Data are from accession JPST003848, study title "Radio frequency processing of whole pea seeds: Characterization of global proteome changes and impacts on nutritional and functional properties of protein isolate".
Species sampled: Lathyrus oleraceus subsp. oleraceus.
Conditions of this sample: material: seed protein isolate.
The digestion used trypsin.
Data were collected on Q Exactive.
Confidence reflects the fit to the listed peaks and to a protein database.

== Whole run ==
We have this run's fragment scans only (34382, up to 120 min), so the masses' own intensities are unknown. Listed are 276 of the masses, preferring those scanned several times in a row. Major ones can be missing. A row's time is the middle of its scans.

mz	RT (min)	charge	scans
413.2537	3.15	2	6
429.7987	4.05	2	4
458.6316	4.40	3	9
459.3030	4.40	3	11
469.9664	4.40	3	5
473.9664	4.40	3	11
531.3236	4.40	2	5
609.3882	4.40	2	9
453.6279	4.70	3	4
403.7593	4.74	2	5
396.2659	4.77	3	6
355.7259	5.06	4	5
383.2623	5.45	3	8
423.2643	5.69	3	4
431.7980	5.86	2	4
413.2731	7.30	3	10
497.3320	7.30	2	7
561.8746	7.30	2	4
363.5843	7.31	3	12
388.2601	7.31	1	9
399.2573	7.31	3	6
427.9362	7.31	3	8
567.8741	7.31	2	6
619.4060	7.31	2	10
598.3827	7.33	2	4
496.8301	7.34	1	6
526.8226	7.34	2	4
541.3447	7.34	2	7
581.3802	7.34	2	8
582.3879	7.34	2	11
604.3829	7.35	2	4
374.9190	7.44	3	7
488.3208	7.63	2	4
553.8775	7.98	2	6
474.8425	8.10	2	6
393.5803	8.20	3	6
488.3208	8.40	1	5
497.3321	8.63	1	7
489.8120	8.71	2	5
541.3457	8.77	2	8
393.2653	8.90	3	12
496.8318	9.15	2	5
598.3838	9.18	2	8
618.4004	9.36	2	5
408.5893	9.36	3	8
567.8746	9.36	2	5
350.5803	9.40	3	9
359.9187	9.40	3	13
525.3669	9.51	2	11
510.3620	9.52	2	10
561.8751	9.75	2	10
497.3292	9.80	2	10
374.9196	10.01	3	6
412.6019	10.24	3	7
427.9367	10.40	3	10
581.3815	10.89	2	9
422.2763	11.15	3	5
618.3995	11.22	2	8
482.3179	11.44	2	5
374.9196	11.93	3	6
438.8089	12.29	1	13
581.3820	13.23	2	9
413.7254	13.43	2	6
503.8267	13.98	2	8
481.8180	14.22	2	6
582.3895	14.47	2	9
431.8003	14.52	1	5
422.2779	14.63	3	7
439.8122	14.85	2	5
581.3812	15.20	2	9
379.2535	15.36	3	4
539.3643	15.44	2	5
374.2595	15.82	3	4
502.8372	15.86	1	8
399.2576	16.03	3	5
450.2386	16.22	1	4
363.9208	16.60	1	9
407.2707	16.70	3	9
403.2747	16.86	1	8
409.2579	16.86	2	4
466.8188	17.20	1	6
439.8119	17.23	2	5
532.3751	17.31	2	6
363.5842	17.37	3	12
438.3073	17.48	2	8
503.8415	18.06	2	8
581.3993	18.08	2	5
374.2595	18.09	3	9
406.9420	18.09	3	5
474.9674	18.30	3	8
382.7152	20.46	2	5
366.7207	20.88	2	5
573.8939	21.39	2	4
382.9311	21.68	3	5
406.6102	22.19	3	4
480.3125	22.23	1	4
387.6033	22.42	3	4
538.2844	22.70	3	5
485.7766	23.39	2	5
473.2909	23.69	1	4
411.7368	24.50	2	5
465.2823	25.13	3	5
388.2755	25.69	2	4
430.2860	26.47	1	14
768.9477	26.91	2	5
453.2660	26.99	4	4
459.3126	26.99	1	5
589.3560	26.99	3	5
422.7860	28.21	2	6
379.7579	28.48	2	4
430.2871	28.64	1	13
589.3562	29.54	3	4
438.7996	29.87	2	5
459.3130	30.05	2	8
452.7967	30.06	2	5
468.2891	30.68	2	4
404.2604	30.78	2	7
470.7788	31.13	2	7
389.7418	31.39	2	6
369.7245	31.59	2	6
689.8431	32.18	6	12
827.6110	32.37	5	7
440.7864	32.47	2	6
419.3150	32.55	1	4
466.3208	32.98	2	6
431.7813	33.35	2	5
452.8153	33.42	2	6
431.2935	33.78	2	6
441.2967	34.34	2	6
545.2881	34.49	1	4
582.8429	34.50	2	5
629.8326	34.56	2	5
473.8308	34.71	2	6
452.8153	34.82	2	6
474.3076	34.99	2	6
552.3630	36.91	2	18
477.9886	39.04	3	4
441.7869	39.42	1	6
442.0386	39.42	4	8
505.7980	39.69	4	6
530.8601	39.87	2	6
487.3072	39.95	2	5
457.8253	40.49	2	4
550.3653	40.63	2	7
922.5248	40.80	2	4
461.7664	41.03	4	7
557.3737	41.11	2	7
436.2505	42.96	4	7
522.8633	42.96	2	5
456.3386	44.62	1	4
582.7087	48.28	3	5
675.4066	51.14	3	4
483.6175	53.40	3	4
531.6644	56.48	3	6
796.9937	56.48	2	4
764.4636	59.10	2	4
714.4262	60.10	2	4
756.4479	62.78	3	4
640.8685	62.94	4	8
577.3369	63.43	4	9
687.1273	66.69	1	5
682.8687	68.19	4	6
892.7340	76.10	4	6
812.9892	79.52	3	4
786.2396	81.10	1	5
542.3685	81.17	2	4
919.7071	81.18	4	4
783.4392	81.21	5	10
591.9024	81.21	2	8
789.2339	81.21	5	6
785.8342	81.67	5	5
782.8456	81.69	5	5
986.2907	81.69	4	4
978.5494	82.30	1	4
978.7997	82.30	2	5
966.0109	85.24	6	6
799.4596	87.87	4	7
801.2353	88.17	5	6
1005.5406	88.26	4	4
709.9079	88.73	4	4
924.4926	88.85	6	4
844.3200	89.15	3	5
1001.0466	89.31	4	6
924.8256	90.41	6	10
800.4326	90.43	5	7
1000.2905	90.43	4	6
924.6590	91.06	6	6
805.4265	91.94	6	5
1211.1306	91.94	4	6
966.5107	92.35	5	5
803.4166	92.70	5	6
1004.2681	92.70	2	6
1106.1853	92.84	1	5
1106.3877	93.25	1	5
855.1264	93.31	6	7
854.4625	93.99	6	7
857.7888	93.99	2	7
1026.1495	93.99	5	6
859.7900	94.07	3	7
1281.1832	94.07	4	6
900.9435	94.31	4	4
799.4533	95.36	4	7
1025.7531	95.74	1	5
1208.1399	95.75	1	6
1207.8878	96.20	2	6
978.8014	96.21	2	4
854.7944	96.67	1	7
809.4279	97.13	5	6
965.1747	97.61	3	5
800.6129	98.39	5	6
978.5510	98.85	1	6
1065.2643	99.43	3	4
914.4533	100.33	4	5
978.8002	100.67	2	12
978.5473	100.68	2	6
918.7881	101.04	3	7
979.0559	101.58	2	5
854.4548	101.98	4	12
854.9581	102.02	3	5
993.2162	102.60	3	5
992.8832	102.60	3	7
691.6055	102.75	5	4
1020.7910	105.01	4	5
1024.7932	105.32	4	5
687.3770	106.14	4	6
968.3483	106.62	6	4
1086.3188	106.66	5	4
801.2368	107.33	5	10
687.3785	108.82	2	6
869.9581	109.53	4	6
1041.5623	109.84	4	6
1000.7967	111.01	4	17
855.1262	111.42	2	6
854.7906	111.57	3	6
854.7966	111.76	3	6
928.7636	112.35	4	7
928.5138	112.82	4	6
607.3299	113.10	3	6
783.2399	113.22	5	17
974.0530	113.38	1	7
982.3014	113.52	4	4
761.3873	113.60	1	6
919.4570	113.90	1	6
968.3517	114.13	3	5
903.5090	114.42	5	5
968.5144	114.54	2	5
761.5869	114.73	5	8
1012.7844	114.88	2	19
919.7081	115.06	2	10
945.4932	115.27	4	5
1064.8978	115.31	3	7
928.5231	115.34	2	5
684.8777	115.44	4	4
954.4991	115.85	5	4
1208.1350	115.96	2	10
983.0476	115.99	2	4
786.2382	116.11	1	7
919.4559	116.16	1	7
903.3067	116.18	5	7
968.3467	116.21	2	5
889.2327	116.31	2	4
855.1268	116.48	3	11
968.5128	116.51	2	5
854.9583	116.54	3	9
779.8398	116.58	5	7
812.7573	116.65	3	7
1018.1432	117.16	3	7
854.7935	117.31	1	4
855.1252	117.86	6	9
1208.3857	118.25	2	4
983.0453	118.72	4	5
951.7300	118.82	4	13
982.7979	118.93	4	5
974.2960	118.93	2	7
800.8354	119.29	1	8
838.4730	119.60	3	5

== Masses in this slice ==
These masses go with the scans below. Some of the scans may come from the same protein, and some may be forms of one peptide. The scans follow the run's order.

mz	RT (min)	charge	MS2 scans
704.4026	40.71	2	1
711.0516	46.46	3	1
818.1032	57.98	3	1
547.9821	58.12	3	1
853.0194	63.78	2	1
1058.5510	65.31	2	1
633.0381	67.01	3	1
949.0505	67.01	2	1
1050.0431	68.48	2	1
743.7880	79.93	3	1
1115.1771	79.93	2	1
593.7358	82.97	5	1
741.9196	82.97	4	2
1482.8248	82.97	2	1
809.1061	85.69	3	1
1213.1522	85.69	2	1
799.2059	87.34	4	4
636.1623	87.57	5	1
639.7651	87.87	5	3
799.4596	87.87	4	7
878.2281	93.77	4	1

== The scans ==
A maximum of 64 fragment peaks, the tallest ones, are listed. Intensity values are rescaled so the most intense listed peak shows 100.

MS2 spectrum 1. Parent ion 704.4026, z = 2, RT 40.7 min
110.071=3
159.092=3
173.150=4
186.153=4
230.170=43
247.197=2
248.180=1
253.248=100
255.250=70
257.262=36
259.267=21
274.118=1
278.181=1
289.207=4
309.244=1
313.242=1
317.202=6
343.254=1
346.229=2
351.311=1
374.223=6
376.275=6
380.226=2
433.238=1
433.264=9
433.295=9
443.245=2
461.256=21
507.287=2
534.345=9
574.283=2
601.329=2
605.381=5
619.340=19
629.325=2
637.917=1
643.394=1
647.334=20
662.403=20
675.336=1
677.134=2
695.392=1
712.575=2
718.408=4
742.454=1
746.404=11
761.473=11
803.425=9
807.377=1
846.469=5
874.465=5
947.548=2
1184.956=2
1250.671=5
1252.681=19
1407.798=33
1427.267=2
Match: [+229.1629]-SGSWVGATGK[+229.1629] (99%)
Ions assigned:
376.275 → y_1
433.295 → y_2
534.345 → y_3
605.381 → y_4
662.403 → y_5
761.473 → y_6
947.548 → y_7
317.202 → b_1
374.223 → b_2
461.256 → b_3
647.334 → b_4
746.404 → b_5
803.425 → b_6
874.465 → b_7
443.245 → b_3-18
629.325 → b_4-18
289.207 → a_1
346.229 → a_2
433.264 → a_3
619.340 → a_4
718.408 → a_5
846.469 → a_7
695.392 → p-18^2+
1407.798 → p
159.092 → imm(W)
230.170 → tag ion

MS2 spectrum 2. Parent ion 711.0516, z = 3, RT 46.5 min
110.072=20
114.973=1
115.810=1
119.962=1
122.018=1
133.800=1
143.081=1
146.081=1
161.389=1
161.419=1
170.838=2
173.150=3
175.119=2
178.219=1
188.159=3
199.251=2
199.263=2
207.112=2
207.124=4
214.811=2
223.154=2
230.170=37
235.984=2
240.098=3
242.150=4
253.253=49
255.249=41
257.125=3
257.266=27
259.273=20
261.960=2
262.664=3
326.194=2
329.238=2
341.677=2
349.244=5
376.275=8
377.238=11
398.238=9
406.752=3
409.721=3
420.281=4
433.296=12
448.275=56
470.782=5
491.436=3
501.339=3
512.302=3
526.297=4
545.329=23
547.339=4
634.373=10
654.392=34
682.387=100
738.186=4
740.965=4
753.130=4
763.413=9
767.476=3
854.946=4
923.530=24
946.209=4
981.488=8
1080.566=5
Match: [+229.1629]-FAPHIQQVSMESNGK[+229.1629] (99%)
Ions assigned:
376.275 → y_1
433.296 → y_2
547.339 → y_3
634.373 → y_4
763.413 → y_5
981.488 → y_7
377.238 → b_1
448.275 → b_2
545.329 → b_3
682.387 → b_4
398.238 → b_5^2+
923.530 → b_6
526.297 → b_7^2+
349.244 → a_1
420.281 → a_2
654.392 → a_4
242.150 → internal-IQ
257.125 → internal-QQ
110.072 → imm(H)
230.170 → tag ion

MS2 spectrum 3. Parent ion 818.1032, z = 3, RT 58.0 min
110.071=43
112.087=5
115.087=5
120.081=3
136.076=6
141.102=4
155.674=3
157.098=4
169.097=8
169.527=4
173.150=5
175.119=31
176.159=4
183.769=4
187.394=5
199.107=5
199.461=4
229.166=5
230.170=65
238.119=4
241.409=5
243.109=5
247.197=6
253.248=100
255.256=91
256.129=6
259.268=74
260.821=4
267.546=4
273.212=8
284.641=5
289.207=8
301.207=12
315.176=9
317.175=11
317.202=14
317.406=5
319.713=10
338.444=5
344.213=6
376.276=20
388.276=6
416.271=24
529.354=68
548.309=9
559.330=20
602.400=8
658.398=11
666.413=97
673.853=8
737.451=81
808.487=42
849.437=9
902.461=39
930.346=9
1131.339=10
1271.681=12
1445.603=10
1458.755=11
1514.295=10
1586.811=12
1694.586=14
Match: [+229.1629]-SVLHAAWTSPTGLPAETSIER (99%)
Ions assigned:
175.119 → y_1
902.461 → y_8
1458.755 → y_14
317.202 → b_1
416.271 → b_2
529.354 → b_3
666.413 → b_4
737.451 → b_5
808.487 → b_6
548.309 → b_8^2+
289.207 → a_1
388.276 → a_2
141.102 → internal-PA-28
169.097 → internal-PA
199.107 → internal-PT
238.119 → internal-PTG-18
256.129 → internal-PTG
110.071 → imm(H)
112.087 → imm(R-17)
230.170 → tag ion

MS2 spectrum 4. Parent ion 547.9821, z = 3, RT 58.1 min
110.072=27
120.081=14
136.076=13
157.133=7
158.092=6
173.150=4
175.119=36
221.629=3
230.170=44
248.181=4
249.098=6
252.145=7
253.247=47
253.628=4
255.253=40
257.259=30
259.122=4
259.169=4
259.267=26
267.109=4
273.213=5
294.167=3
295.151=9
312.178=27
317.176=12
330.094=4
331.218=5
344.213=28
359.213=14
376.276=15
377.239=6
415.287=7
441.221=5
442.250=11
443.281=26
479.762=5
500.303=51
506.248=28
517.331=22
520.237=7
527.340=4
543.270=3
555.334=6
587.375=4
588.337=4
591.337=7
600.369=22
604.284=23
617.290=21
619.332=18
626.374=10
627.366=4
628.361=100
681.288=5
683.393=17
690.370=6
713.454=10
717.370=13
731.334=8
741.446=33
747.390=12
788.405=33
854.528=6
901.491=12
Match: [+229.1629]-NVGQLLAIYEHR (99%)
Ions assigned:
175.119 → y_1
312.178 → y_2
441.221 → y_3
604.284 → y_4
717.370 → y_5
788.405 → y_6
901.491 → y_7
344.213 → b_1
443.281 → b_2
500.303 → b_3
628.361 → b_4
741.446 → b_5
854.528 → b_6
158.092 → y_1-17
294.167 → y_2-18
295.151 → y_2-17
415.287 → a_2
600.369 → a_4
713.454 → a_5
249.098 → internal-EH-18
267.109 → internal-EH
110.072 → imm(H)
136.076 → imm(Y)
230.170 → tag ion

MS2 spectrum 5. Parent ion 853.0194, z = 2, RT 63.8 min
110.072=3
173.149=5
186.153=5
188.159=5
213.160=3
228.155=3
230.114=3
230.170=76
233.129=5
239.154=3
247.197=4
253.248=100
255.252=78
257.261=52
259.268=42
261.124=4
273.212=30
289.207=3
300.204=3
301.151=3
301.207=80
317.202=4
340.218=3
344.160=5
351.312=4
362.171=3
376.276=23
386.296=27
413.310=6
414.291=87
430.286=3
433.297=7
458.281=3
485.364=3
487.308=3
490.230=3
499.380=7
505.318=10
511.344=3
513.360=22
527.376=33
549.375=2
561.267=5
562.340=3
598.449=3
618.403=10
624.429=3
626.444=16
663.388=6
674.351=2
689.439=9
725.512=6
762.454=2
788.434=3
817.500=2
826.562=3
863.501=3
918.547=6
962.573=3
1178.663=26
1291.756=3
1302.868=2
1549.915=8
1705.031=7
Match: [+229.1629]-AILPYTQALEK[+229.1629] (99%)
Ions assigned:
376.276 → y_1
505.318 → y_2
618.403 → y_3
689.439 → y_4
817.500 → y_5
918.547 → y_6
1178.663 → y_8
1291.756 → y_9
301.207 → b_1
414.291 → b_2
527.376 → b_3
624.429 → b_4
487.308 → y_2-18
273.212 → a_1
386.296 → a_2
499.380 → a_3
1705.031 → p
301.151 → internal-TQA
344.160 → internal-PYT-18
362.171 → internal-PYT
490.230 → internal-PYTQ
561.267 → internal-PYTQA
674.351 → internal-PYTQAL
230.170 → tag ion

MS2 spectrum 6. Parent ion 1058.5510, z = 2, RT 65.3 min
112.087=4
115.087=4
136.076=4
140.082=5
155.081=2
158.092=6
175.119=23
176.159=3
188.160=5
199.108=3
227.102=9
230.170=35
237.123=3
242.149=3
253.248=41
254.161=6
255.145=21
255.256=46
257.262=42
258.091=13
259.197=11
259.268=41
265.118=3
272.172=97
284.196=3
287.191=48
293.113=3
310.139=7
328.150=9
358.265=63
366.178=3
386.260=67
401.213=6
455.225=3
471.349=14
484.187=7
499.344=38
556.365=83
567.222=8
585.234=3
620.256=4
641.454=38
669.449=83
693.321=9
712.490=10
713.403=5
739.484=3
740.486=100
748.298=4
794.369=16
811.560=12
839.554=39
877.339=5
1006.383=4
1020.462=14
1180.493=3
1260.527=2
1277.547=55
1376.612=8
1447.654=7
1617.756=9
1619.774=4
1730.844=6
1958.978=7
Match: [+229.1629]-GVLGLAVPGCPETYEEPR (90%)
Ions assigned:
175.119 → y_1
272.172 → y_2
401.213 → y_3
693.321 → y_5
794.369 → y_6
1020.462 → y_8
1180.493 → y_10
1277.547 → y_11
1376.612 → y_12
1447.654 → y_13
1617.756 → y_15
1730.844 → y_16
287.191 → b_1
386.260 → b_2
499.344 → b_3
556.365 → b_4
669.449 → b_5
740.486 → b_6
839.554 → b_7
158.092 → y_1-17
254.161 → y_2-18
255.145 → y_2-17
1260.527 → y_11-17
259.197 → a_1
358.265 → a_2
471.349 → a_3
641.454 → a_5
712.490 → a_6
811.560 → a_7
155.081 → internal-PG
199.108 → internal-PE-28
227.102 → internal-PE
237.123 → internal-TY-28
242.149 → internal-GLA
258.091 → internal-PGC
265.118 → internal-TY
284.196 → internal-LGL
293.113 → internal-YE
310.139 → internal-PET-18
328.150 → internal-PET
484.187 → internal-PGCPE
585.234 → internal-PGCPET
620.256 → internal-PETYE
112.087 → imm(R-17)
136.076 → imm(Y)
230.170 → tag ion

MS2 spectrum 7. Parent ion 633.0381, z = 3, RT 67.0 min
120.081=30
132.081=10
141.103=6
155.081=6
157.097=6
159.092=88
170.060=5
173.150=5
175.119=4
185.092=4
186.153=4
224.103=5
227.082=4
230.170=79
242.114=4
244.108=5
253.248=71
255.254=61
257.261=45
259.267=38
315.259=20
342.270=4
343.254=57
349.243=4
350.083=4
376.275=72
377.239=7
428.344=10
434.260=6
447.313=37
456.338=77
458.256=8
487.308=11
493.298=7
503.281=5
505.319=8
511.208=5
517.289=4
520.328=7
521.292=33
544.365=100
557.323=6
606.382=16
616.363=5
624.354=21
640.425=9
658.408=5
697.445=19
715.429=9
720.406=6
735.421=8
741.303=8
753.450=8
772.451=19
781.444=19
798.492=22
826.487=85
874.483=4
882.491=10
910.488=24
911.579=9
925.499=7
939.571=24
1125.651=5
Match: [+229.1629]-IIPSGELWGGNPAK[+229.1629] (99%)
Ions assigned:
376.275 → y_1
447.313 → y_2
544.365 → y_3
658.408 → y_4
715.429 → y_5
772.451 → y_6
343.254 → b_1
456.338 → b_2
640.425 → b_4
697.445 → b_5
826.487 → b_6
939.571 → b_7
1125.651 → b_8
315.259 → a_1
428.344 → a_2
798.492 → a_6
911.579 → a_7
157.097 → internal-PS-28
185.092 → internal-PS
224.103 → internal-PSG-18
242.114 → internal-PSG
244.108 → internal-WG
159.092 → imm(W)
230.170 → tag ion

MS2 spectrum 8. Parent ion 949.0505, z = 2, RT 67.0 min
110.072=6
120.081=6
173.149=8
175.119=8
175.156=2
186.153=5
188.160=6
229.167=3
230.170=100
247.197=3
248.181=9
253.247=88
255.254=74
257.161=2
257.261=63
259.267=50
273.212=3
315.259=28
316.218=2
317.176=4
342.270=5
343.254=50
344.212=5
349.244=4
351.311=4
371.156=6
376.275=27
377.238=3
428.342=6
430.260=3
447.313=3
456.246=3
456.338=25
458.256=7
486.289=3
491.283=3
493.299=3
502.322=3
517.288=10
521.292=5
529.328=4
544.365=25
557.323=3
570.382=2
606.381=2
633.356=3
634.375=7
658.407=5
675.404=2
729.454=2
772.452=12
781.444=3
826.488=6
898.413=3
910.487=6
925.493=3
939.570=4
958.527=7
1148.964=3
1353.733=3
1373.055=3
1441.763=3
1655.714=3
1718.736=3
The same neutral mass as scan 7, at another charge and at about the same time. The peaks in common include that scan's b_2, b_6, b_7, y_1, y_2, y_3, y_4 and y_6.
Match: [+229.1629]-IIPSGELWGGNPAK[+229.1629] (99%)
Ions assigned:
376.275 → y_1
447.313 → y_2
544.365 → y_3
658.407 → y_4
772.452 → y_6
958.527 → y_7
1441.763 → y_12
343.254 → b_1
456.338 → b_2
826.488 → b_6
939.570 → b_7
1353.733 → b_11
315.259 → a_1
428.342 → a_2
371.156 → internal-PSGE
230.170 → tag ion

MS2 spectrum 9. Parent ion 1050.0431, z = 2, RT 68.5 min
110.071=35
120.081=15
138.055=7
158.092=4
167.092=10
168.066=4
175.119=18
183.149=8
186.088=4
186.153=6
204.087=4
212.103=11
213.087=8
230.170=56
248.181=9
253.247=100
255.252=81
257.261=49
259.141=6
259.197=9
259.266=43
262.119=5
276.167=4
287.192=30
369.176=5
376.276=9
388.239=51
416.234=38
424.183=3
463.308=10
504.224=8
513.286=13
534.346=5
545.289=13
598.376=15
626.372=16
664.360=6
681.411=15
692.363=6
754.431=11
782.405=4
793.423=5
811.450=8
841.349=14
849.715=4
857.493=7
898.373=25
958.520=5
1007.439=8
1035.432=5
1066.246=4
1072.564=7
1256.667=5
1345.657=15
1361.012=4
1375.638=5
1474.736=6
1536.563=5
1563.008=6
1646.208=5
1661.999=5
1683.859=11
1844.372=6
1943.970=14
Match: [+229.1629]-GEPIQGFNFSTTAMITR (99%)
Ions assigned:
175.119 → y_1
276.167 → y_2
793.423 → y_7
1345.657 → y_12
1683.859 → y_15
287.192 → b_1
416.234 → b_2
513.286 → b_3
626.372 → b_4
754.431 → b_5
811.450 → b_6
958.520 → b_7
1072.564 → b_8
158.092 → y_1-17
259.141 → y_2-17
259.197 → a_1
388.239 → a_2
598.376 → a_4
120.081 → imm(F)
230.170 → tag ion

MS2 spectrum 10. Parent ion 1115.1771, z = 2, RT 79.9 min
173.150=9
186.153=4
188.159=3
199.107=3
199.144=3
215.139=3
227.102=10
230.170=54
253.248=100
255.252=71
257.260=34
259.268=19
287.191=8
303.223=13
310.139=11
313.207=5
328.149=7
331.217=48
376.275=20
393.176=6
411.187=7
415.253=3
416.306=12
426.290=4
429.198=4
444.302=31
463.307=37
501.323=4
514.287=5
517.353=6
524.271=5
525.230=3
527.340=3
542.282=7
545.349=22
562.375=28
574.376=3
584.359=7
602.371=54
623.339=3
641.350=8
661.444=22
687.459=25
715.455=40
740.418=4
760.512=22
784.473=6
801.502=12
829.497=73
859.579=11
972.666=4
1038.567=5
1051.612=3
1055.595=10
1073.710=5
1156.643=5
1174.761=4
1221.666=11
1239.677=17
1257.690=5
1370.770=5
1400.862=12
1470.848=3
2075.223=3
Match: [+229.1629]-TITGLNPETTLVVVVSK[+229.1629] (99%)
Ions assigned:
376.275 → y_1
463.307 → y_2
562.375 → y_3
661.444 → y_4
760.512 → y_5
859.579 → y_6
972.666 → y_7
1073.710 → y_8
1174.761 → y_9
1400.862 → y_11
331.217 → b_1
444.302 → b_2
545.349 → b_3
602.371 → b_4
715.455 → b_5
829.497 → b_6
1055.595 → b_8
1156.643 → b_9
1257.690 → b_10
1370.770 → b_11
426.290 → b_2-18
527.340 → b_3-18
584.359 → b_4-18
1038.567 → b_8-17
1239.677 → b_10-18
303.223 → a_1
416.306 → a_2
517.353 → a_3
574.376 → a_4
687.459 → a_5
801.502 → a_6
199.107 → internal-PE-28
199.144 → internal-VV
215.139 → internal-IT
227.102 → internal-PE
310.139 → internal-PET-18
328.149 → internal-PET
415.253 → internal-TTLV
429.198 → internal-PETT
542.282 → internal-PETTL
641.350 → internal-PETTLV
230.170 → tag ion

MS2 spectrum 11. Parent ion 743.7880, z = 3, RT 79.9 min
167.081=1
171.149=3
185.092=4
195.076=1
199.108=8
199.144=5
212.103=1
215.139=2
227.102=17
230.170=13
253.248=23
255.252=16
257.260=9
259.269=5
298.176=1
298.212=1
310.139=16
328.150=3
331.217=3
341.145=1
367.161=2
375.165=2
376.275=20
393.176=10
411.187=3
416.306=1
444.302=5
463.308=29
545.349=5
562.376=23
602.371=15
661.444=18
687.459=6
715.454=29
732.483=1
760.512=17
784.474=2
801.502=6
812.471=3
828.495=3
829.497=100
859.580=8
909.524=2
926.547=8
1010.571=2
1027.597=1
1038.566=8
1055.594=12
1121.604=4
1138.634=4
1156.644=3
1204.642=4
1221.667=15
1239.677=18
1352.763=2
Same neutral mass as scan 10, at another charge and at about the same time. Shared peaks include that scan's b_8, b_9, y_1, y_2, y_3, y_4, y_5 and y_6.
Match: [+229.1629]-TITGLNPETTLVVVVSK[+229.1629] (99%)
Ions assigned:
376.275 → y_1
463.308 → y_2
562.376 → y_3
661.444 → y_4
760.512 → y_5
859.580 → y_6
331.217 → b_1
444.302 → b_2
545.349 → b_3
602.371 → b_4
715.454 → b_5
829.497 → b_6
926.547 → b_7
1055.594 → b_8
1156.644 → b_9
812.471 → b_6-17
909.524 → b_7-17
1038.566 → b_8-17
1138.634 → b_9-18
1239.677 → b_10-18
1352.763 → b_11-18
416.306 → a_2
687.459 → a_5
801.502 → a_6
1027.597 → a_8
171.149 → internal-VV-28
199.108 → internal-PE-28
199.144 → internal-VV
212.103 → internal-NP
215.139 → internal-IT
227.102 → internal-PE
298.212 → internal-VVV
310.139 → internal-PET-18
328.150 → internal-PET
341.145 → internal-NPE
230.170 → tag ion

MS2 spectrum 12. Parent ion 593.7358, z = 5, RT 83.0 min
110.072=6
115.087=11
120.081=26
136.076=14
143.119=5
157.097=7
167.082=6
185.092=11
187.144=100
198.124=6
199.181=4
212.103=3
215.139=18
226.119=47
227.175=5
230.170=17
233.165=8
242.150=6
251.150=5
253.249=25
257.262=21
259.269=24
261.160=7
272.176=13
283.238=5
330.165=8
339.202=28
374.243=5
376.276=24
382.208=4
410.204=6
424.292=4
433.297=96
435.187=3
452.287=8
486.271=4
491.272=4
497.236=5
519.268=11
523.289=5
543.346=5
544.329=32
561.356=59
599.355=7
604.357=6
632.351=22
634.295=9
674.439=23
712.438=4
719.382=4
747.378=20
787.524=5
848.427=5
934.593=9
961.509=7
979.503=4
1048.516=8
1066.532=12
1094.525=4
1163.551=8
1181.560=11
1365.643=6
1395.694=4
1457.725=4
Match: TIDPNGLHLPSYSPSPQLIFIIQGK[+229.1629] (90%)
Ions assigned:
376.276 → y_1
433.297 → y_2
561.356 → y_3
674.439 → y_4
787.524 → y_5
934.593 → y_6
215.139 → b_2
330.165 → b_3
848.427 → b_8
961.509 → b_9
1395.694 → b_13
543.346 → y_3-18
544.329 → y_3-17
187.144 → a_2
157.097 → internal-PS-28
167.082 → internal-PS-18
185.092 → internal-PS
198.124 → internal-PQ-28
199.181 → internal-LI-28
212.103 → internal-PN
226.119 → internal-PQ
227.175 → internal-LI
233.165 → internal-IF-28
242.150 → internal-QL
251.150 → internal-LH
261.160 → internal-IF
339.202 → internal-PQL
374.243 → internal-LIF
382.208 → internal-PNGL
410.204 → internal-PSPQ
435.187 → internal-PSYS
452.287 → internal-PQLI
519.268 → internal-PNGLH
523.289 → internal-PSPQL
599.355 → internal-PQLIF
632.351 → internal-PNGLHL
712.438 → internal-PQLIFI
110.072 → imm(H)
120.081 → imm(F)
136.076 → imm(Y)
230.170 → tag ion

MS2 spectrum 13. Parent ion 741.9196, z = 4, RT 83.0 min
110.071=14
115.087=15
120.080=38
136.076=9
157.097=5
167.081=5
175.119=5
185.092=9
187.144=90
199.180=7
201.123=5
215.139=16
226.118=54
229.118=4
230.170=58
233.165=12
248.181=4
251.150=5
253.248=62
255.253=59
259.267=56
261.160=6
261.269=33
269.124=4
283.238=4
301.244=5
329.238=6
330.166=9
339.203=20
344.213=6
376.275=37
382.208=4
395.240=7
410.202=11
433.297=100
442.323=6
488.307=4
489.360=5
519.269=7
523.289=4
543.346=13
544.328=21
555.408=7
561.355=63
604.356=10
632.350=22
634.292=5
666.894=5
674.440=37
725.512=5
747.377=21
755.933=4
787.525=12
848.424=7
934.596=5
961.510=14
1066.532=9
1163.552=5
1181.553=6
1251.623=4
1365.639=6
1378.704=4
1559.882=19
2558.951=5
Same neutral mass as scan 12, in a different charge state and at about the same time. Shared peaks include that scan's b_8, b_9, y_1, y_2, y_3, y_4, y_5 and y_6.
Match: TIDPNGLHLPSYSPSPQLIFIIQGK[+229.1629] (90%)
Ions assigned:
376.275 → y_1
433.297 → y_2
561.355 → y_3
674.440 → y_4
787.525 → y_5
934.596 → y_6
215.139 → b_2
330.166 → b_3
848.424 → b_8
961.510 → b_9
543.346 → y_3-18
544.328 → y_3-17
187.144 → a_2
157.097 → internal-PS-28
167.081 → internal-PS-18
185.092 → internal-PS
201.123 → internal-ID-28
226.118 → internal-PQ
229.118 → internal-ID
233.165 → internal-IF-28
251.150 → internal-LH
261.160 → internal-IF
269.124 → internal-PNG
339.203 → internal-PQL
382.208 → internal-PNGL
410.202 → internal-PSPQ
519.269 → internal-PNGLH
523.289 → internal-PSPQL
632.350 → internal-PNGLHL
110.071 → imm(H)
120.080 → imm(F)
136.076 → imm(Y)
230.170 → tag ion

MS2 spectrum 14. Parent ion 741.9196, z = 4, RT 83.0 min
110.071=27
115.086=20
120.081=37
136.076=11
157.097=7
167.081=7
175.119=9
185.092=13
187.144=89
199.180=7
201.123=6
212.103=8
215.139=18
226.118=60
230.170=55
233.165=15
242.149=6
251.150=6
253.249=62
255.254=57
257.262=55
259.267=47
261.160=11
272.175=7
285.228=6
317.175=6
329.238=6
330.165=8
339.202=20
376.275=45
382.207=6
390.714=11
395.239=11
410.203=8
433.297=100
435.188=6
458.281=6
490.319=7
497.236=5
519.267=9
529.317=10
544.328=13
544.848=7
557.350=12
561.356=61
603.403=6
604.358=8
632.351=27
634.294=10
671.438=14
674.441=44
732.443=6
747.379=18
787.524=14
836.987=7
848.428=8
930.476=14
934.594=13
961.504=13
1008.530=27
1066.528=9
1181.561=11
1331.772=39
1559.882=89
Same precursor as scan 13 and at about the same time. The peaks in common include that scan's b_8, b_9, y_1, y_2, y_3, y_4, y_5 and y_6.
Match: TIDPNGLHLPSYSPSPQLIFIIQGK[+229.1629] (90%)
Ions assigned:
376.275 → y_1
433.297 → y_2
561.356 → y_3
674.441 → y_4
787.524 → y_5
934.594 → y_6
215.139 → b_2
330.165 → b_3
848.428 → b_8
961.504 → b_9
544.328 → y_3-17
187.144 → a_2
339.202 → internal-PQL
382.207 → internal-PNGL
410.203 → internal-PSPQ
435.188 → internal-PSYS
519.267 → internal-PNGLH
632.351 → internal-PNGLHL
110.071 → imm(H)
120.081 → imm(F)
136.076 → imm(Y)
230.170 → tag ion

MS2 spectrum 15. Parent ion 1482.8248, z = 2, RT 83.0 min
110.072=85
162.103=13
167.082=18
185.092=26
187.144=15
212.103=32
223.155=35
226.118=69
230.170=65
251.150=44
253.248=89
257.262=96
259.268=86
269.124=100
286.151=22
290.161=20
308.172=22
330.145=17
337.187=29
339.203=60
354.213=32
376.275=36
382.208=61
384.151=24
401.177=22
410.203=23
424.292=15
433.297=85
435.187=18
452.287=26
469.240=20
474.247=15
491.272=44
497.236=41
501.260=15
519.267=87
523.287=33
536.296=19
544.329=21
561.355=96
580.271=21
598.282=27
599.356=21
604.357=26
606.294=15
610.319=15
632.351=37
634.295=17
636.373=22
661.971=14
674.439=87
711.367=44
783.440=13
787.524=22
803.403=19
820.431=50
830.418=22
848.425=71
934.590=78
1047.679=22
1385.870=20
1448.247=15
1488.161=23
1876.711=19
The same neutral mass as scan 12, in a different charge state and at about the same time. Recurring here: that scan's b_8, y_1, y_2, y_3, y_4, y_5 and y_6.
Match: TIDPNGLHLPSYSPSPQLIFIIQGK[+229.1629] (90%)
Ions assigned:
376.275 → y_1
433.297 → y_2
561.355 → y_3
674.439 → y_4
787.524 → y_5
934.590 → y_6
1047.679 → y_7
1385.870 → y_10
598.282 → b_6
711.367 → b_7
848.425 → b_8
544.329 → y_3-17
580.271 → b_6-18
830.418 → b_8-18
187.144 → a_2
820.431 → a_8
269.124 → internal-PNG
308.172 → internal-GLH
339.203 → internal-PQL
382.208 → internal-PNGL
384.151 → internal-DPNG
410.203 → internal-PSPQ
435.187 → internal-PSYS
452.287 → internal-PQLI
519.267 → internal-PNGLH
523.287 → internal-PSPQL
599.356 → internal-PQLIF
632.351 → internal-PNGLHL
636.373 → internal-PSPQLI
110.072 → imm(H)
230.170 → tag ion

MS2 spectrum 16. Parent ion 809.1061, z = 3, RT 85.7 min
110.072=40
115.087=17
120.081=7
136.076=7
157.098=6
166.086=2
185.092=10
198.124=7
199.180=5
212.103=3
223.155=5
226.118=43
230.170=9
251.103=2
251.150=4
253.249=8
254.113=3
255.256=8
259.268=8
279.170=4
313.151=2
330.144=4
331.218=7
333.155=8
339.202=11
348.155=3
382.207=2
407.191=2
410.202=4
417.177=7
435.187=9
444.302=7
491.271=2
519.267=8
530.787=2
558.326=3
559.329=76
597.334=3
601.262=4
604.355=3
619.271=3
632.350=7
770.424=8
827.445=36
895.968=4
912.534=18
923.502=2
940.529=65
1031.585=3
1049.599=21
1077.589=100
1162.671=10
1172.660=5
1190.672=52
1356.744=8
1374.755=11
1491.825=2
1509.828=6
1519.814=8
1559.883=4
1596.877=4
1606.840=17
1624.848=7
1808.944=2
Match: [+229.1629]-TIDPNGLHLPSYSPSPQLIF (99%)
Ions assigned:
166.086 → y_1
279.170 → y_2
331.218 → b_1
444.302 → b_2
559.329 → b_3
770.424 → b_5
827.445 → b_6
940.529 → b_7
1077.589 → b_8
1190.672 → b_9
1374.755 → b_11
1624.848 → b_13
1808.944 → b_15
923.502 → b_7-17
530.787 → b_8-17^2+
1172.660 → b_9-18
1356.744 → b_11-18
1519.814 → b_12-18
1606.840 → b_13-18
895.968 → b_15-18^2+
912.534 → a_7
1049.599 → a_8
1162.671 → a_9
157.098 → internal-PS-28
185.092 → internal-PS
198.124 → internal-PQ-28
212.103 → internal-PN
223.155 → internal-LH-28
226.118 → internal-PQ
251.103 → internal-SY
251.150 → internal-LH
313.151 → internal-SPQ
330.144 → internal-PSY-18
339.202 → internal-PQL
348.155 → internal-PSY
382.207 → internal-PNGL
410.202 → internal-PSPQ
435.187 → internal-PSYS
519.267 → internal-PNGLH
619.271 → internal-PSYSPS
632.350 → internal-PNGLHL
110.072 → imm(H)
120.081 → imm(F)
136.076 → imm(Y)
230.170 → tag ion

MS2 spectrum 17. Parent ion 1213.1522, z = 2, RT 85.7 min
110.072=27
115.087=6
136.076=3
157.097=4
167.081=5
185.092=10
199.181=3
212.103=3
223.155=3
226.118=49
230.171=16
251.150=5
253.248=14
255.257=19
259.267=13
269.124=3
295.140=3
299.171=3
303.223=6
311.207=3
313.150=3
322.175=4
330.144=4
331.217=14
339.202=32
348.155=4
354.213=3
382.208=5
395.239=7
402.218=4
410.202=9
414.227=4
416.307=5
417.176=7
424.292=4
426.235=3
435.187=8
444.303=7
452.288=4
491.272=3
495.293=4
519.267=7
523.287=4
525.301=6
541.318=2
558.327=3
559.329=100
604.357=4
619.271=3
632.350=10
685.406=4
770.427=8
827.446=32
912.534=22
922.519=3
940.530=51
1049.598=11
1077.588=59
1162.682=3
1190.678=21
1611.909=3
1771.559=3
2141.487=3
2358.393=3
Same neutral mass as scan 16, at another charge and at about the same time. Recurring here: scan 16's b_1, b_2, b_3, b_5, b_6, b_7, b_8 and b_9.
Match: [+229.1629]-TIDPNGLHLPSYSPSPQLIF (90%)
Ions assigned:
331.217 → b_1
444.303 → b_2
559.329 → b_3
770.427 → b_5
827.446 → b_6
940.530 → b_7
1077.588 → b_8
1190.678 → b_9
541.318 → b_3-18
922.519 → b_7-18
303.223 → a_1
416.307 → a_2
912.534 → a_7
1049.598 → a_8
1162.682 → a_9
157.097 → internal-PS-28
167.081 → internal-PS-18
185.092 → internal-PS
212.103 → internal-PN
223.155 → internal-LH-28
226.118 → internal-PQ
251.150 → internal-LH
269.124 → internal-PNG
295.140 → internal-SPQ-18
313.150 → internal-SPQ
330.144 → internal-PSY-18
339.202 → internal-PQL
348.155 → internal-PSY
382.208 → internal-PNGL
410.202 → internal-PSPQ
426.235 → internal-SPQL
435.187 → internal-PSYS
452.288 → internal-PQLI
519.267 → internal-PNGLH
523.287 → internal-PSPQL
619.271 → internal-PSYSPS
632.350 → internal-PNGLHL
110.072 → imm(H)
136.076 → imm(Y)
230.171 → tag ion

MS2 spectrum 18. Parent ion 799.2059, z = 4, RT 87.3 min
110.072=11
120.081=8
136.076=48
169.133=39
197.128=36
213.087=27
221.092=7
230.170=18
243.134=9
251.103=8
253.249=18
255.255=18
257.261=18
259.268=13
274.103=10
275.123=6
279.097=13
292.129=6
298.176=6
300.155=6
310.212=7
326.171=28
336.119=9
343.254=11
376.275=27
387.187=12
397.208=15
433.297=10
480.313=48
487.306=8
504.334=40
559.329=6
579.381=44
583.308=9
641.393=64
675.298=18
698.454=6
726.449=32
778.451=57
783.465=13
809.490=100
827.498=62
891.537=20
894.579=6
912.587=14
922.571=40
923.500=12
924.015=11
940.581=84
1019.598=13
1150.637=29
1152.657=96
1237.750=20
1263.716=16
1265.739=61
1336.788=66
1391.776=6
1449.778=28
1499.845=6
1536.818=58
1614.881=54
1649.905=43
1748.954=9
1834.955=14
Against scan 12, this peptide measures about 229.15 Da heavier. Shared peaks include scan 12's y_1 and y_2. Shifted by that mass: scan 12's b_3 to 559.329.
Match: [+229.1629]-TIDPNGLHLPSYSPSPQLIFIIQGK[+229.1629] (60%)
Ions assigned:
376.275 → y_1
433.297 → y_2
559.329 → b_3
923.500 → b_7-17
110.072 → imm(H)
120.081 → imm(F)
136.076 → imm(Y)
230.170 → tag ion

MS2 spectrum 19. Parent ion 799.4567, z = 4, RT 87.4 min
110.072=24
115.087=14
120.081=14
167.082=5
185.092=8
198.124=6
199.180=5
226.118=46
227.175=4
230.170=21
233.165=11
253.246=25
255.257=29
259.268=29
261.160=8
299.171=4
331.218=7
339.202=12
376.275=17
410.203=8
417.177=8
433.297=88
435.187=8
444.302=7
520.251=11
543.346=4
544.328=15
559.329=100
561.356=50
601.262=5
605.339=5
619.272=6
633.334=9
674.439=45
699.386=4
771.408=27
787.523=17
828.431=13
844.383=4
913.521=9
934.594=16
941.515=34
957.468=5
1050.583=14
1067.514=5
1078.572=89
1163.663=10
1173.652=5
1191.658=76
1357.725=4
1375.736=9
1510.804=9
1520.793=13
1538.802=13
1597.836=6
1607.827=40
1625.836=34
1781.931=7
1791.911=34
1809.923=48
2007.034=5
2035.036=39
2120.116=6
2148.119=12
Compared with scan 13, this peptide measures about 230.15 Da heavier. Shared peaks include scan 13's y_1, y_2, y_3, y_4, y_5 and y_6. Moved by the same mass: that scan's b_8 to 1078.572, b_9 to 1191.658.
Match: [+229.1629]-TIDPN[+0.9840]GLHLPSYSPSPQLIFIIQGK[+229.1629] (98%)
Ions assigned:
376.275 → y_1
433.297 → y_2
561.356 → y_3
674.439 → y_4
787.523 → y_5
934.594 → y_6
331.218 → b_1
444.302 → b_2
559.329 → b_3
771.408 → b_5
828.431 → b_6
941.515 → b_7
1078.572 → b_8
1191.658 → b_9
1375.736 → b_11
1538.802 → b_12
1625.836 → b_13
1809.923 → b_15
2035.036 → b_17
2148.119 → b_18
543.346 → y_3-18
544.328 → y_3-17
1173.652 → b_9-18
1357.725 → b_11-18
1520.793 → b_12-18
1607.827 → b_13-18
1791.911 → b_15-18
913.521 → a_7
1050.583 → a_8
1163.663 → a_9
1510.804 → a_12
1597.836 → a_13
1781.931 → a_15
2007.034 → a_17
2120.116 → a_18
167.082 → internal-PS-18
185.092 → internal-PS
198.124 → internal-PQ-28
199.180 → internal-LI-28
226.118 → internal-PQ
227.175 → internal-LI
233.165 → internal-IF-28
261.160 → internal-IF
299.171 → internal-IQG
339.202 → internal-PQL
410.203 → internal-PSPQ
435.187 → internal-PSYS
520.251 → internal-PN[+0.9840]GLH
619.272 → internal-PSYSPS
633.334 → internal-PN[+0.9840]GLHL
110.072 → imm(H)
120.081 → imm(F)
230.170 → tag ion

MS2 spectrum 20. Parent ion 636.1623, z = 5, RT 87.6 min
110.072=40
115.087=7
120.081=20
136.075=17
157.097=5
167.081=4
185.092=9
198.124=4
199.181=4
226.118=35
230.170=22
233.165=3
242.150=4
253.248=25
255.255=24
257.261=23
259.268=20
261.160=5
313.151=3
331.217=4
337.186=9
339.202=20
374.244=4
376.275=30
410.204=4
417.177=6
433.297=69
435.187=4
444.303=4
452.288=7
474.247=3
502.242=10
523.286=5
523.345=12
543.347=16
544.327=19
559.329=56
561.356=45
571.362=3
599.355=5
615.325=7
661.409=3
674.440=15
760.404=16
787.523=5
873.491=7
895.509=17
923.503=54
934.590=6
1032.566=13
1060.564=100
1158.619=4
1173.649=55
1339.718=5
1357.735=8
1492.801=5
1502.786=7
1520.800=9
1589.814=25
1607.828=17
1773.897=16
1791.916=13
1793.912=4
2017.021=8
Relative to scan 13, the neutral mass is about 212.13 Da heavier. Recurring here: that scan's y_1, y_2, y_3, y_4, y_5 and y_6. Moved by the same mass: that scan's b_8 to 1060.564, b_9 to 1173.649.
Match: [+229.1629]-TIDPN[-17.0265]GLHLPSYSPSPQLIFIIQGK[+229.1629] (70%)
Ions assigned:
376.275 → y_1
433.297 → y_2
561.356 → y_3
674.440 → y_4
787.523 → y_5
934.590 → y_6
873.491 → y_22^3+
331.217 → b_1
444.303 → b_2
559.329 → b_3
923.503 → b_7
1060.564 → b_8
1173.649 → b_9
1357.735 → b_11
1520.800 → b_12
1607.828 → b_13
1791.916 → b_15
2017.021 → b_17
543.347 → y_3-18
544.327 → y_3-17
1339.718 → b_11-18
1502.786 → b_12-18
1589.814 → b_13-18
1773.897 → b_15-18
895.509 → a_7
1032.566 → a_8
1492.801 → a_12
157.097 → internal-PS-28
167.081 → internal-PS-18
185.092 → internal-PS
198.124 → internal-PQ-28
226.118 → internal-PQ
233.165 → internal-IF-28
242.150 → internal-QL
261.160 → internal-IF
313.151 → internal-SPQ
339.202 → internal-PQL
374.244 → internal-LIF
410.204 → internal-PSPQ
435.187 → internal-PSYS
452.288 → internal-PQLI
502.242 → internal-PN[-17.0265]GLH
523.286 → internal-PSPQL
599.355 → internal-PQLIF
615.325 → internal-PN[-17.0265]GLHL
110.072 → imm(H)
120.081 → imm(F)
136.075 → imm(Y)
230.170 → tag ion

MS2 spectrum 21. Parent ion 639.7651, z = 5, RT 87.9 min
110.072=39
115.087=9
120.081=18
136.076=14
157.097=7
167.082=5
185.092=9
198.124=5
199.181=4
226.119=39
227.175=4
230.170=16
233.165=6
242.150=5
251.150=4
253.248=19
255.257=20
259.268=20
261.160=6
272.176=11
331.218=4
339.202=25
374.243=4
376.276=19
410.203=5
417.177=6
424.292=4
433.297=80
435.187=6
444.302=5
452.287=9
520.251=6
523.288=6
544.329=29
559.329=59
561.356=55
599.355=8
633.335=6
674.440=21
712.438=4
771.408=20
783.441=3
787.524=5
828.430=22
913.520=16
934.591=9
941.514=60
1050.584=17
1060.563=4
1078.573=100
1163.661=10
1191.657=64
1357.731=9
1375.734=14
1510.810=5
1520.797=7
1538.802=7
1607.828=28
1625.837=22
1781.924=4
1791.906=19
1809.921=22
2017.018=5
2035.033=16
The same neutral mass as scan 19, in a different charge state. Recurring here: that scan's b_15, b_17, y_1, y_2, y_3, y_4, y_5 and y_6.
Match: [+229.1629]-TIDPN[+0.9840]GLHLPSYSPSPQLIFIIQGK[+229.1629] (98%)
Ions assigned:
376.276 → y_1
433.297 → y_2
561.356 → y_3
674.440 → y_4
787.524 → y_5
934.591 → y_6
331.218 → b_1
444.302 → b_2
559.329 → b_3
771.408 → b_5
828.430 → b_6
941.514 → b_7
1078.573 → b_8
1191.657 → b_9
1375.734 → b_11
1538.802 → b_12
1625.837 → b_13
1809.921 → b_15
2035.033 → b_17
544.329 → y_3-17
1060.563 → b_8-18
1357.731 → b_11-18
1520.797 → b_12-18
1607.828 → b_13-18
1791.906 → b_15-18
2017.018 → b_17-18
913.520 → a_7
1050.584 → a_8
1163.661 → a_9
1510.810 → a_12
1781.924 → a_15
157.097 → internal-PS-28
167.082 → internal-PS-18
185.092 → internal-PS
198.124 → internal-PQ-28
199.181 → internal-LI-28
226.119 → internal-PQ
227.175 → internal-LI
233.165 → internal-IF-28
242.150 → internal-QL
251.150 → internal-LH
261.160 → internal-IF
339.202 → internal-PQL
374.243 → internal-LIF
410.203 → internal-PSPQ
435.187 → internal-PSYS
452.287 → internal-PQLI
520.251 → internal-PN[+0.9840]GLH
523.288 → internal-PSPQL
599.355 → internal-PQLIF
633.335 → internal-PN[+0.9840]GLHL
712.438 → internal-PQLIFI
110.072 → imm(H)
120.081 → imm(F)
136.076 → imm(Y)
230.170 → tag ion

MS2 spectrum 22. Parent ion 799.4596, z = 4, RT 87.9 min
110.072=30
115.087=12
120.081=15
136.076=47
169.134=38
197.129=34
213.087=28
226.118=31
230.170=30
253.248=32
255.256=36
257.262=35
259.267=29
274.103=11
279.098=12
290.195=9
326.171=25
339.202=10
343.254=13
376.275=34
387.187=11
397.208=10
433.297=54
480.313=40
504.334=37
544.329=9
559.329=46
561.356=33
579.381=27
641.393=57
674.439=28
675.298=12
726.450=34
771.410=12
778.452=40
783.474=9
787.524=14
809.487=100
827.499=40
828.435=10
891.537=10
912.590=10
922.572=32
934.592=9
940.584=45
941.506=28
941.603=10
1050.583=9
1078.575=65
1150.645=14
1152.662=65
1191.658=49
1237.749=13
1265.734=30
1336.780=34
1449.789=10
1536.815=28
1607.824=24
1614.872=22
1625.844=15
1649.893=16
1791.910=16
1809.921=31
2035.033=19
Same precursor as scan 19. Recurring here: scan 19's b_15, b_17, y_1, y_2, y_3, y_4, y_5 and y_6.
Match: [+229.1629]-TIDPN[+0.9840]GLHLPSYSPSPQLIFIIQGK[+229.1629] (90%)
Ions assigned:
376.275 → y_1
433.297 → y_2
561.356 → y_3
674.439 → y_4
787.524 → y_5
934.592 → y_6
559.329 → b_3
771.410 → b_5
828.435 → b_6
941.506 → b_7
1078.575 → b_8
1191.658 → b_9
1625.844 → b_13
1809.921 → b_15
2035.033 → b_17
544.329 → y_3-17
1607.824 → b_13-18
1791.910 → b_15-18
1050.583 → a_8
326.171 → internal-IDP
339.202 → internal-PQL
110.072 → imm(H)
120.081 → imm(F)
136.076 → imm(Y)
230.170 → tag ion

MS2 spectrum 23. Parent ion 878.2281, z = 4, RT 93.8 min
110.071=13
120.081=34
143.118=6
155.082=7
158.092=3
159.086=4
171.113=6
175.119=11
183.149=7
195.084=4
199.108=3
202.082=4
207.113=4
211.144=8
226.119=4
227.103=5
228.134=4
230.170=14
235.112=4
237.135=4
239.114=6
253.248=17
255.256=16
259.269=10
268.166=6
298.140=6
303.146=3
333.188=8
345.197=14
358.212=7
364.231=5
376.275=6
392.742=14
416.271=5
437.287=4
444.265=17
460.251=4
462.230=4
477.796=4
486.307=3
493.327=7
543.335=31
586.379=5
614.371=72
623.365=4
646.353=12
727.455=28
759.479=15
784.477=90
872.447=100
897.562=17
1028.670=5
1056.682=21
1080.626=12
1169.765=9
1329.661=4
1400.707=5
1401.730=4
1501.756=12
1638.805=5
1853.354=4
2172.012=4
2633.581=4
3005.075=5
Match: [+229.1629]-DVVAIGIGGSFLGPLFVHTALQTDPEAIESAR (99%)
Ions assigned:
175.119 → y_1
333.188 → y_3
462.230 → y_4
646.353 → y_6
872.447 → y_8
1329.661 → y_12
1400.707 → y_13
1501.756 → y_14
1638.805 → y_15
345.197 → b_1
444.265 → b_2
543.335 → b_3
614.371 → b_4
727.455 → b_5
784.477 → b_6
897.562 → b_7
158.092 → y_1-17
1080.626 → b_10-18
416.271 → a_2
586.379 → a_4
143.118 → internal-VA-28
155.082 → internal-GP
171.113 → internal-VA
183.149 → internal-PL-28
199.108 → internal-PE-28
202.082 → internal-GGS
211.144 → internal-PL
227.103 → internal-PE
228.134 → internal-GIG
237.135 → internal-VH
239.114 → internal-HT
268.166 → internal-LGP
298.140 → internal-PEA
358.212 → internal-PLF
110.071 → imm(H)
120.081 → imm(F)
230.170 → tag ion

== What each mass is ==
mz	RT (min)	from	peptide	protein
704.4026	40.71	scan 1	[+229.1629]-SGSWVGATGK[+229.1629]	Glucose-6-phosphate isomerase (A0A9D5BGD5)
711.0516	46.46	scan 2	[+229.1629]-FAPHIQQVSMESNGK[+229.1629]	Glucose-6-phosphate isomerase (A0A9D5BGD5)
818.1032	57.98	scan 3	[+229.1629]-SVLHAAWTSPTGLPAETSIER	Gamma carbonic anhydrase-like 2 (A0A9D4VIZ5)
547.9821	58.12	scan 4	[+229.1629]-NVGQLLAIYEHR	Glucose-6-phosphate isomerase (A0A9D5BGD5)
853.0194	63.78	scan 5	[+229.1629]-AILPYTQALEK[+229.1629]	Glucose-6-phosphate isomerase (A0A9D5BGD5)
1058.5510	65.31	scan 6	[+229.1629]-GVLGLAVPGCPETYEEPR	Cupin type-1 domain-containing protein (A0A9D4W9W0)
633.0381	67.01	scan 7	[+229.1629]-IIPSGELWGGNPAK[+229.1629]	Gamma carbonic anhydrase-like 2 (A0A9D4VIZ5)
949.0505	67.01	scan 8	[+229.1629]-IIPSGELWGGNPAK[+229.1629]	Gamma carbonic anhydrase-like 2 (A0A9D4VIZ5)
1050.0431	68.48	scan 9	[+229.1629]-GEPIQGFNFSTTAMITR	Glucose-6-phosphate isomerase (A0A9D5BGD5)
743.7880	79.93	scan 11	[+229.1629]-TITGLNPETTLVVVVSK[+229.1629]	Glucose-6-phosphate isomerase (A0A9D5BGD5)
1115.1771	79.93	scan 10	[+229.1629]-TITGLNPETTLVVVVSK[+229.1629]	Glucose-6-phosphate isomerase (A0A9D5BGD5)
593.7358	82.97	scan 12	TIDPNGLHLPSYSPSPQLIFIIQGK[+229.1629]	Cupin type-1 domain-containing protein (A0A9D4W9W0)
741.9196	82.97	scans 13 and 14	TIDPNGLHLPSYSPSPQLIFIIQGK[+229.1629]	Cupin type-1 domain-containing protein (A0A9D4W9W0)
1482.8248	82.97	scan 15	TIDPNGLHLPSYSPSPQLIFIIQGK[+229.1629]	Cupin type-1 domain-containing protein (A0A9D4W9W0)
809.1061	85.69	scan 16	[+229.1629]-TIDPNGLHLPSYSPSPQLIF	Cupin type-1 domain-containing protein (A0A9D4W9W0)
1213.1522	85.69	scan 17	[+229.1629]-TIDPNGLHLPSYSPSPQLIF	Cupin type-1 domain-containing protein (A0A9D4W9W0)
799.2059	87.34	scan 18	[+229.1629]-TIDPNGLHLPSYSPSPQLIFIIQGK[+229.1629] (uncertain)	Cupin type-1 domain-containing protein (A0A9D4W9W0), if the peptide is right
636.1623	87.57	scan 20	[+229.1629]-TIDPN[-17.0265]GLHLPSYSPSPQLIFIIQGK[+229.1629] (uncertain)	Cupin type-1 domain-containing protein (A0A9D4W9W0), if the peptide is right
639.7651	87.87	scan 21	[+229.1629]-TIDPN[+0.9840]GLHLPSYSPSPQLIFIIQGK[+229.1629]	Cupin type-1 domain-containing protein (A0A9D4W9W0)
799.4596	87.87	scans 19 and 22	[+229.1629]-TIDPN[+0.9840]GLHLPSYSPSPQLIFIIQGK[+229.1629]	Cupin type-1 domain-containing protein (A0A9D4W9W0)
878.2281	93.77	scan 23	[+229.1629]-DVVAIGIGGSFLGPLFVHTALQTDPEAIESAR	Glucose-6-phosphate isomerase (A0A9D5BGD5)

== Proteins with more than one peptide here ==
- Scans 1, 2, 4, 5, 9, 10, 11 and 23: 7 peptides of Glucose-6-phosphate isomerase (KIW84_011990, A0A9D5BGD5). These scans cover residues 135-144, 148-179, 197-213, 349-374, 493-504 and 543-559 of its 578 residues.
- Scans 3, 7 and 8: 2 peptides of Gamma carbonic anhydrase-like 2 (KIW84_070965, A0A9D4VIZ5). These scans cover residues 118-138 and 188-201 of its 253 residues.
- Scans 6, 12, 13, 14, 15, 16, 17, 19, 21 and 22: 3 peptides of Cupin type-1 domain-containing protein (KIW84_063801, A0A9D4W9W0). These scans cover residues 75-117 of its 566 residues. Scans 18 and 20 may belong here too.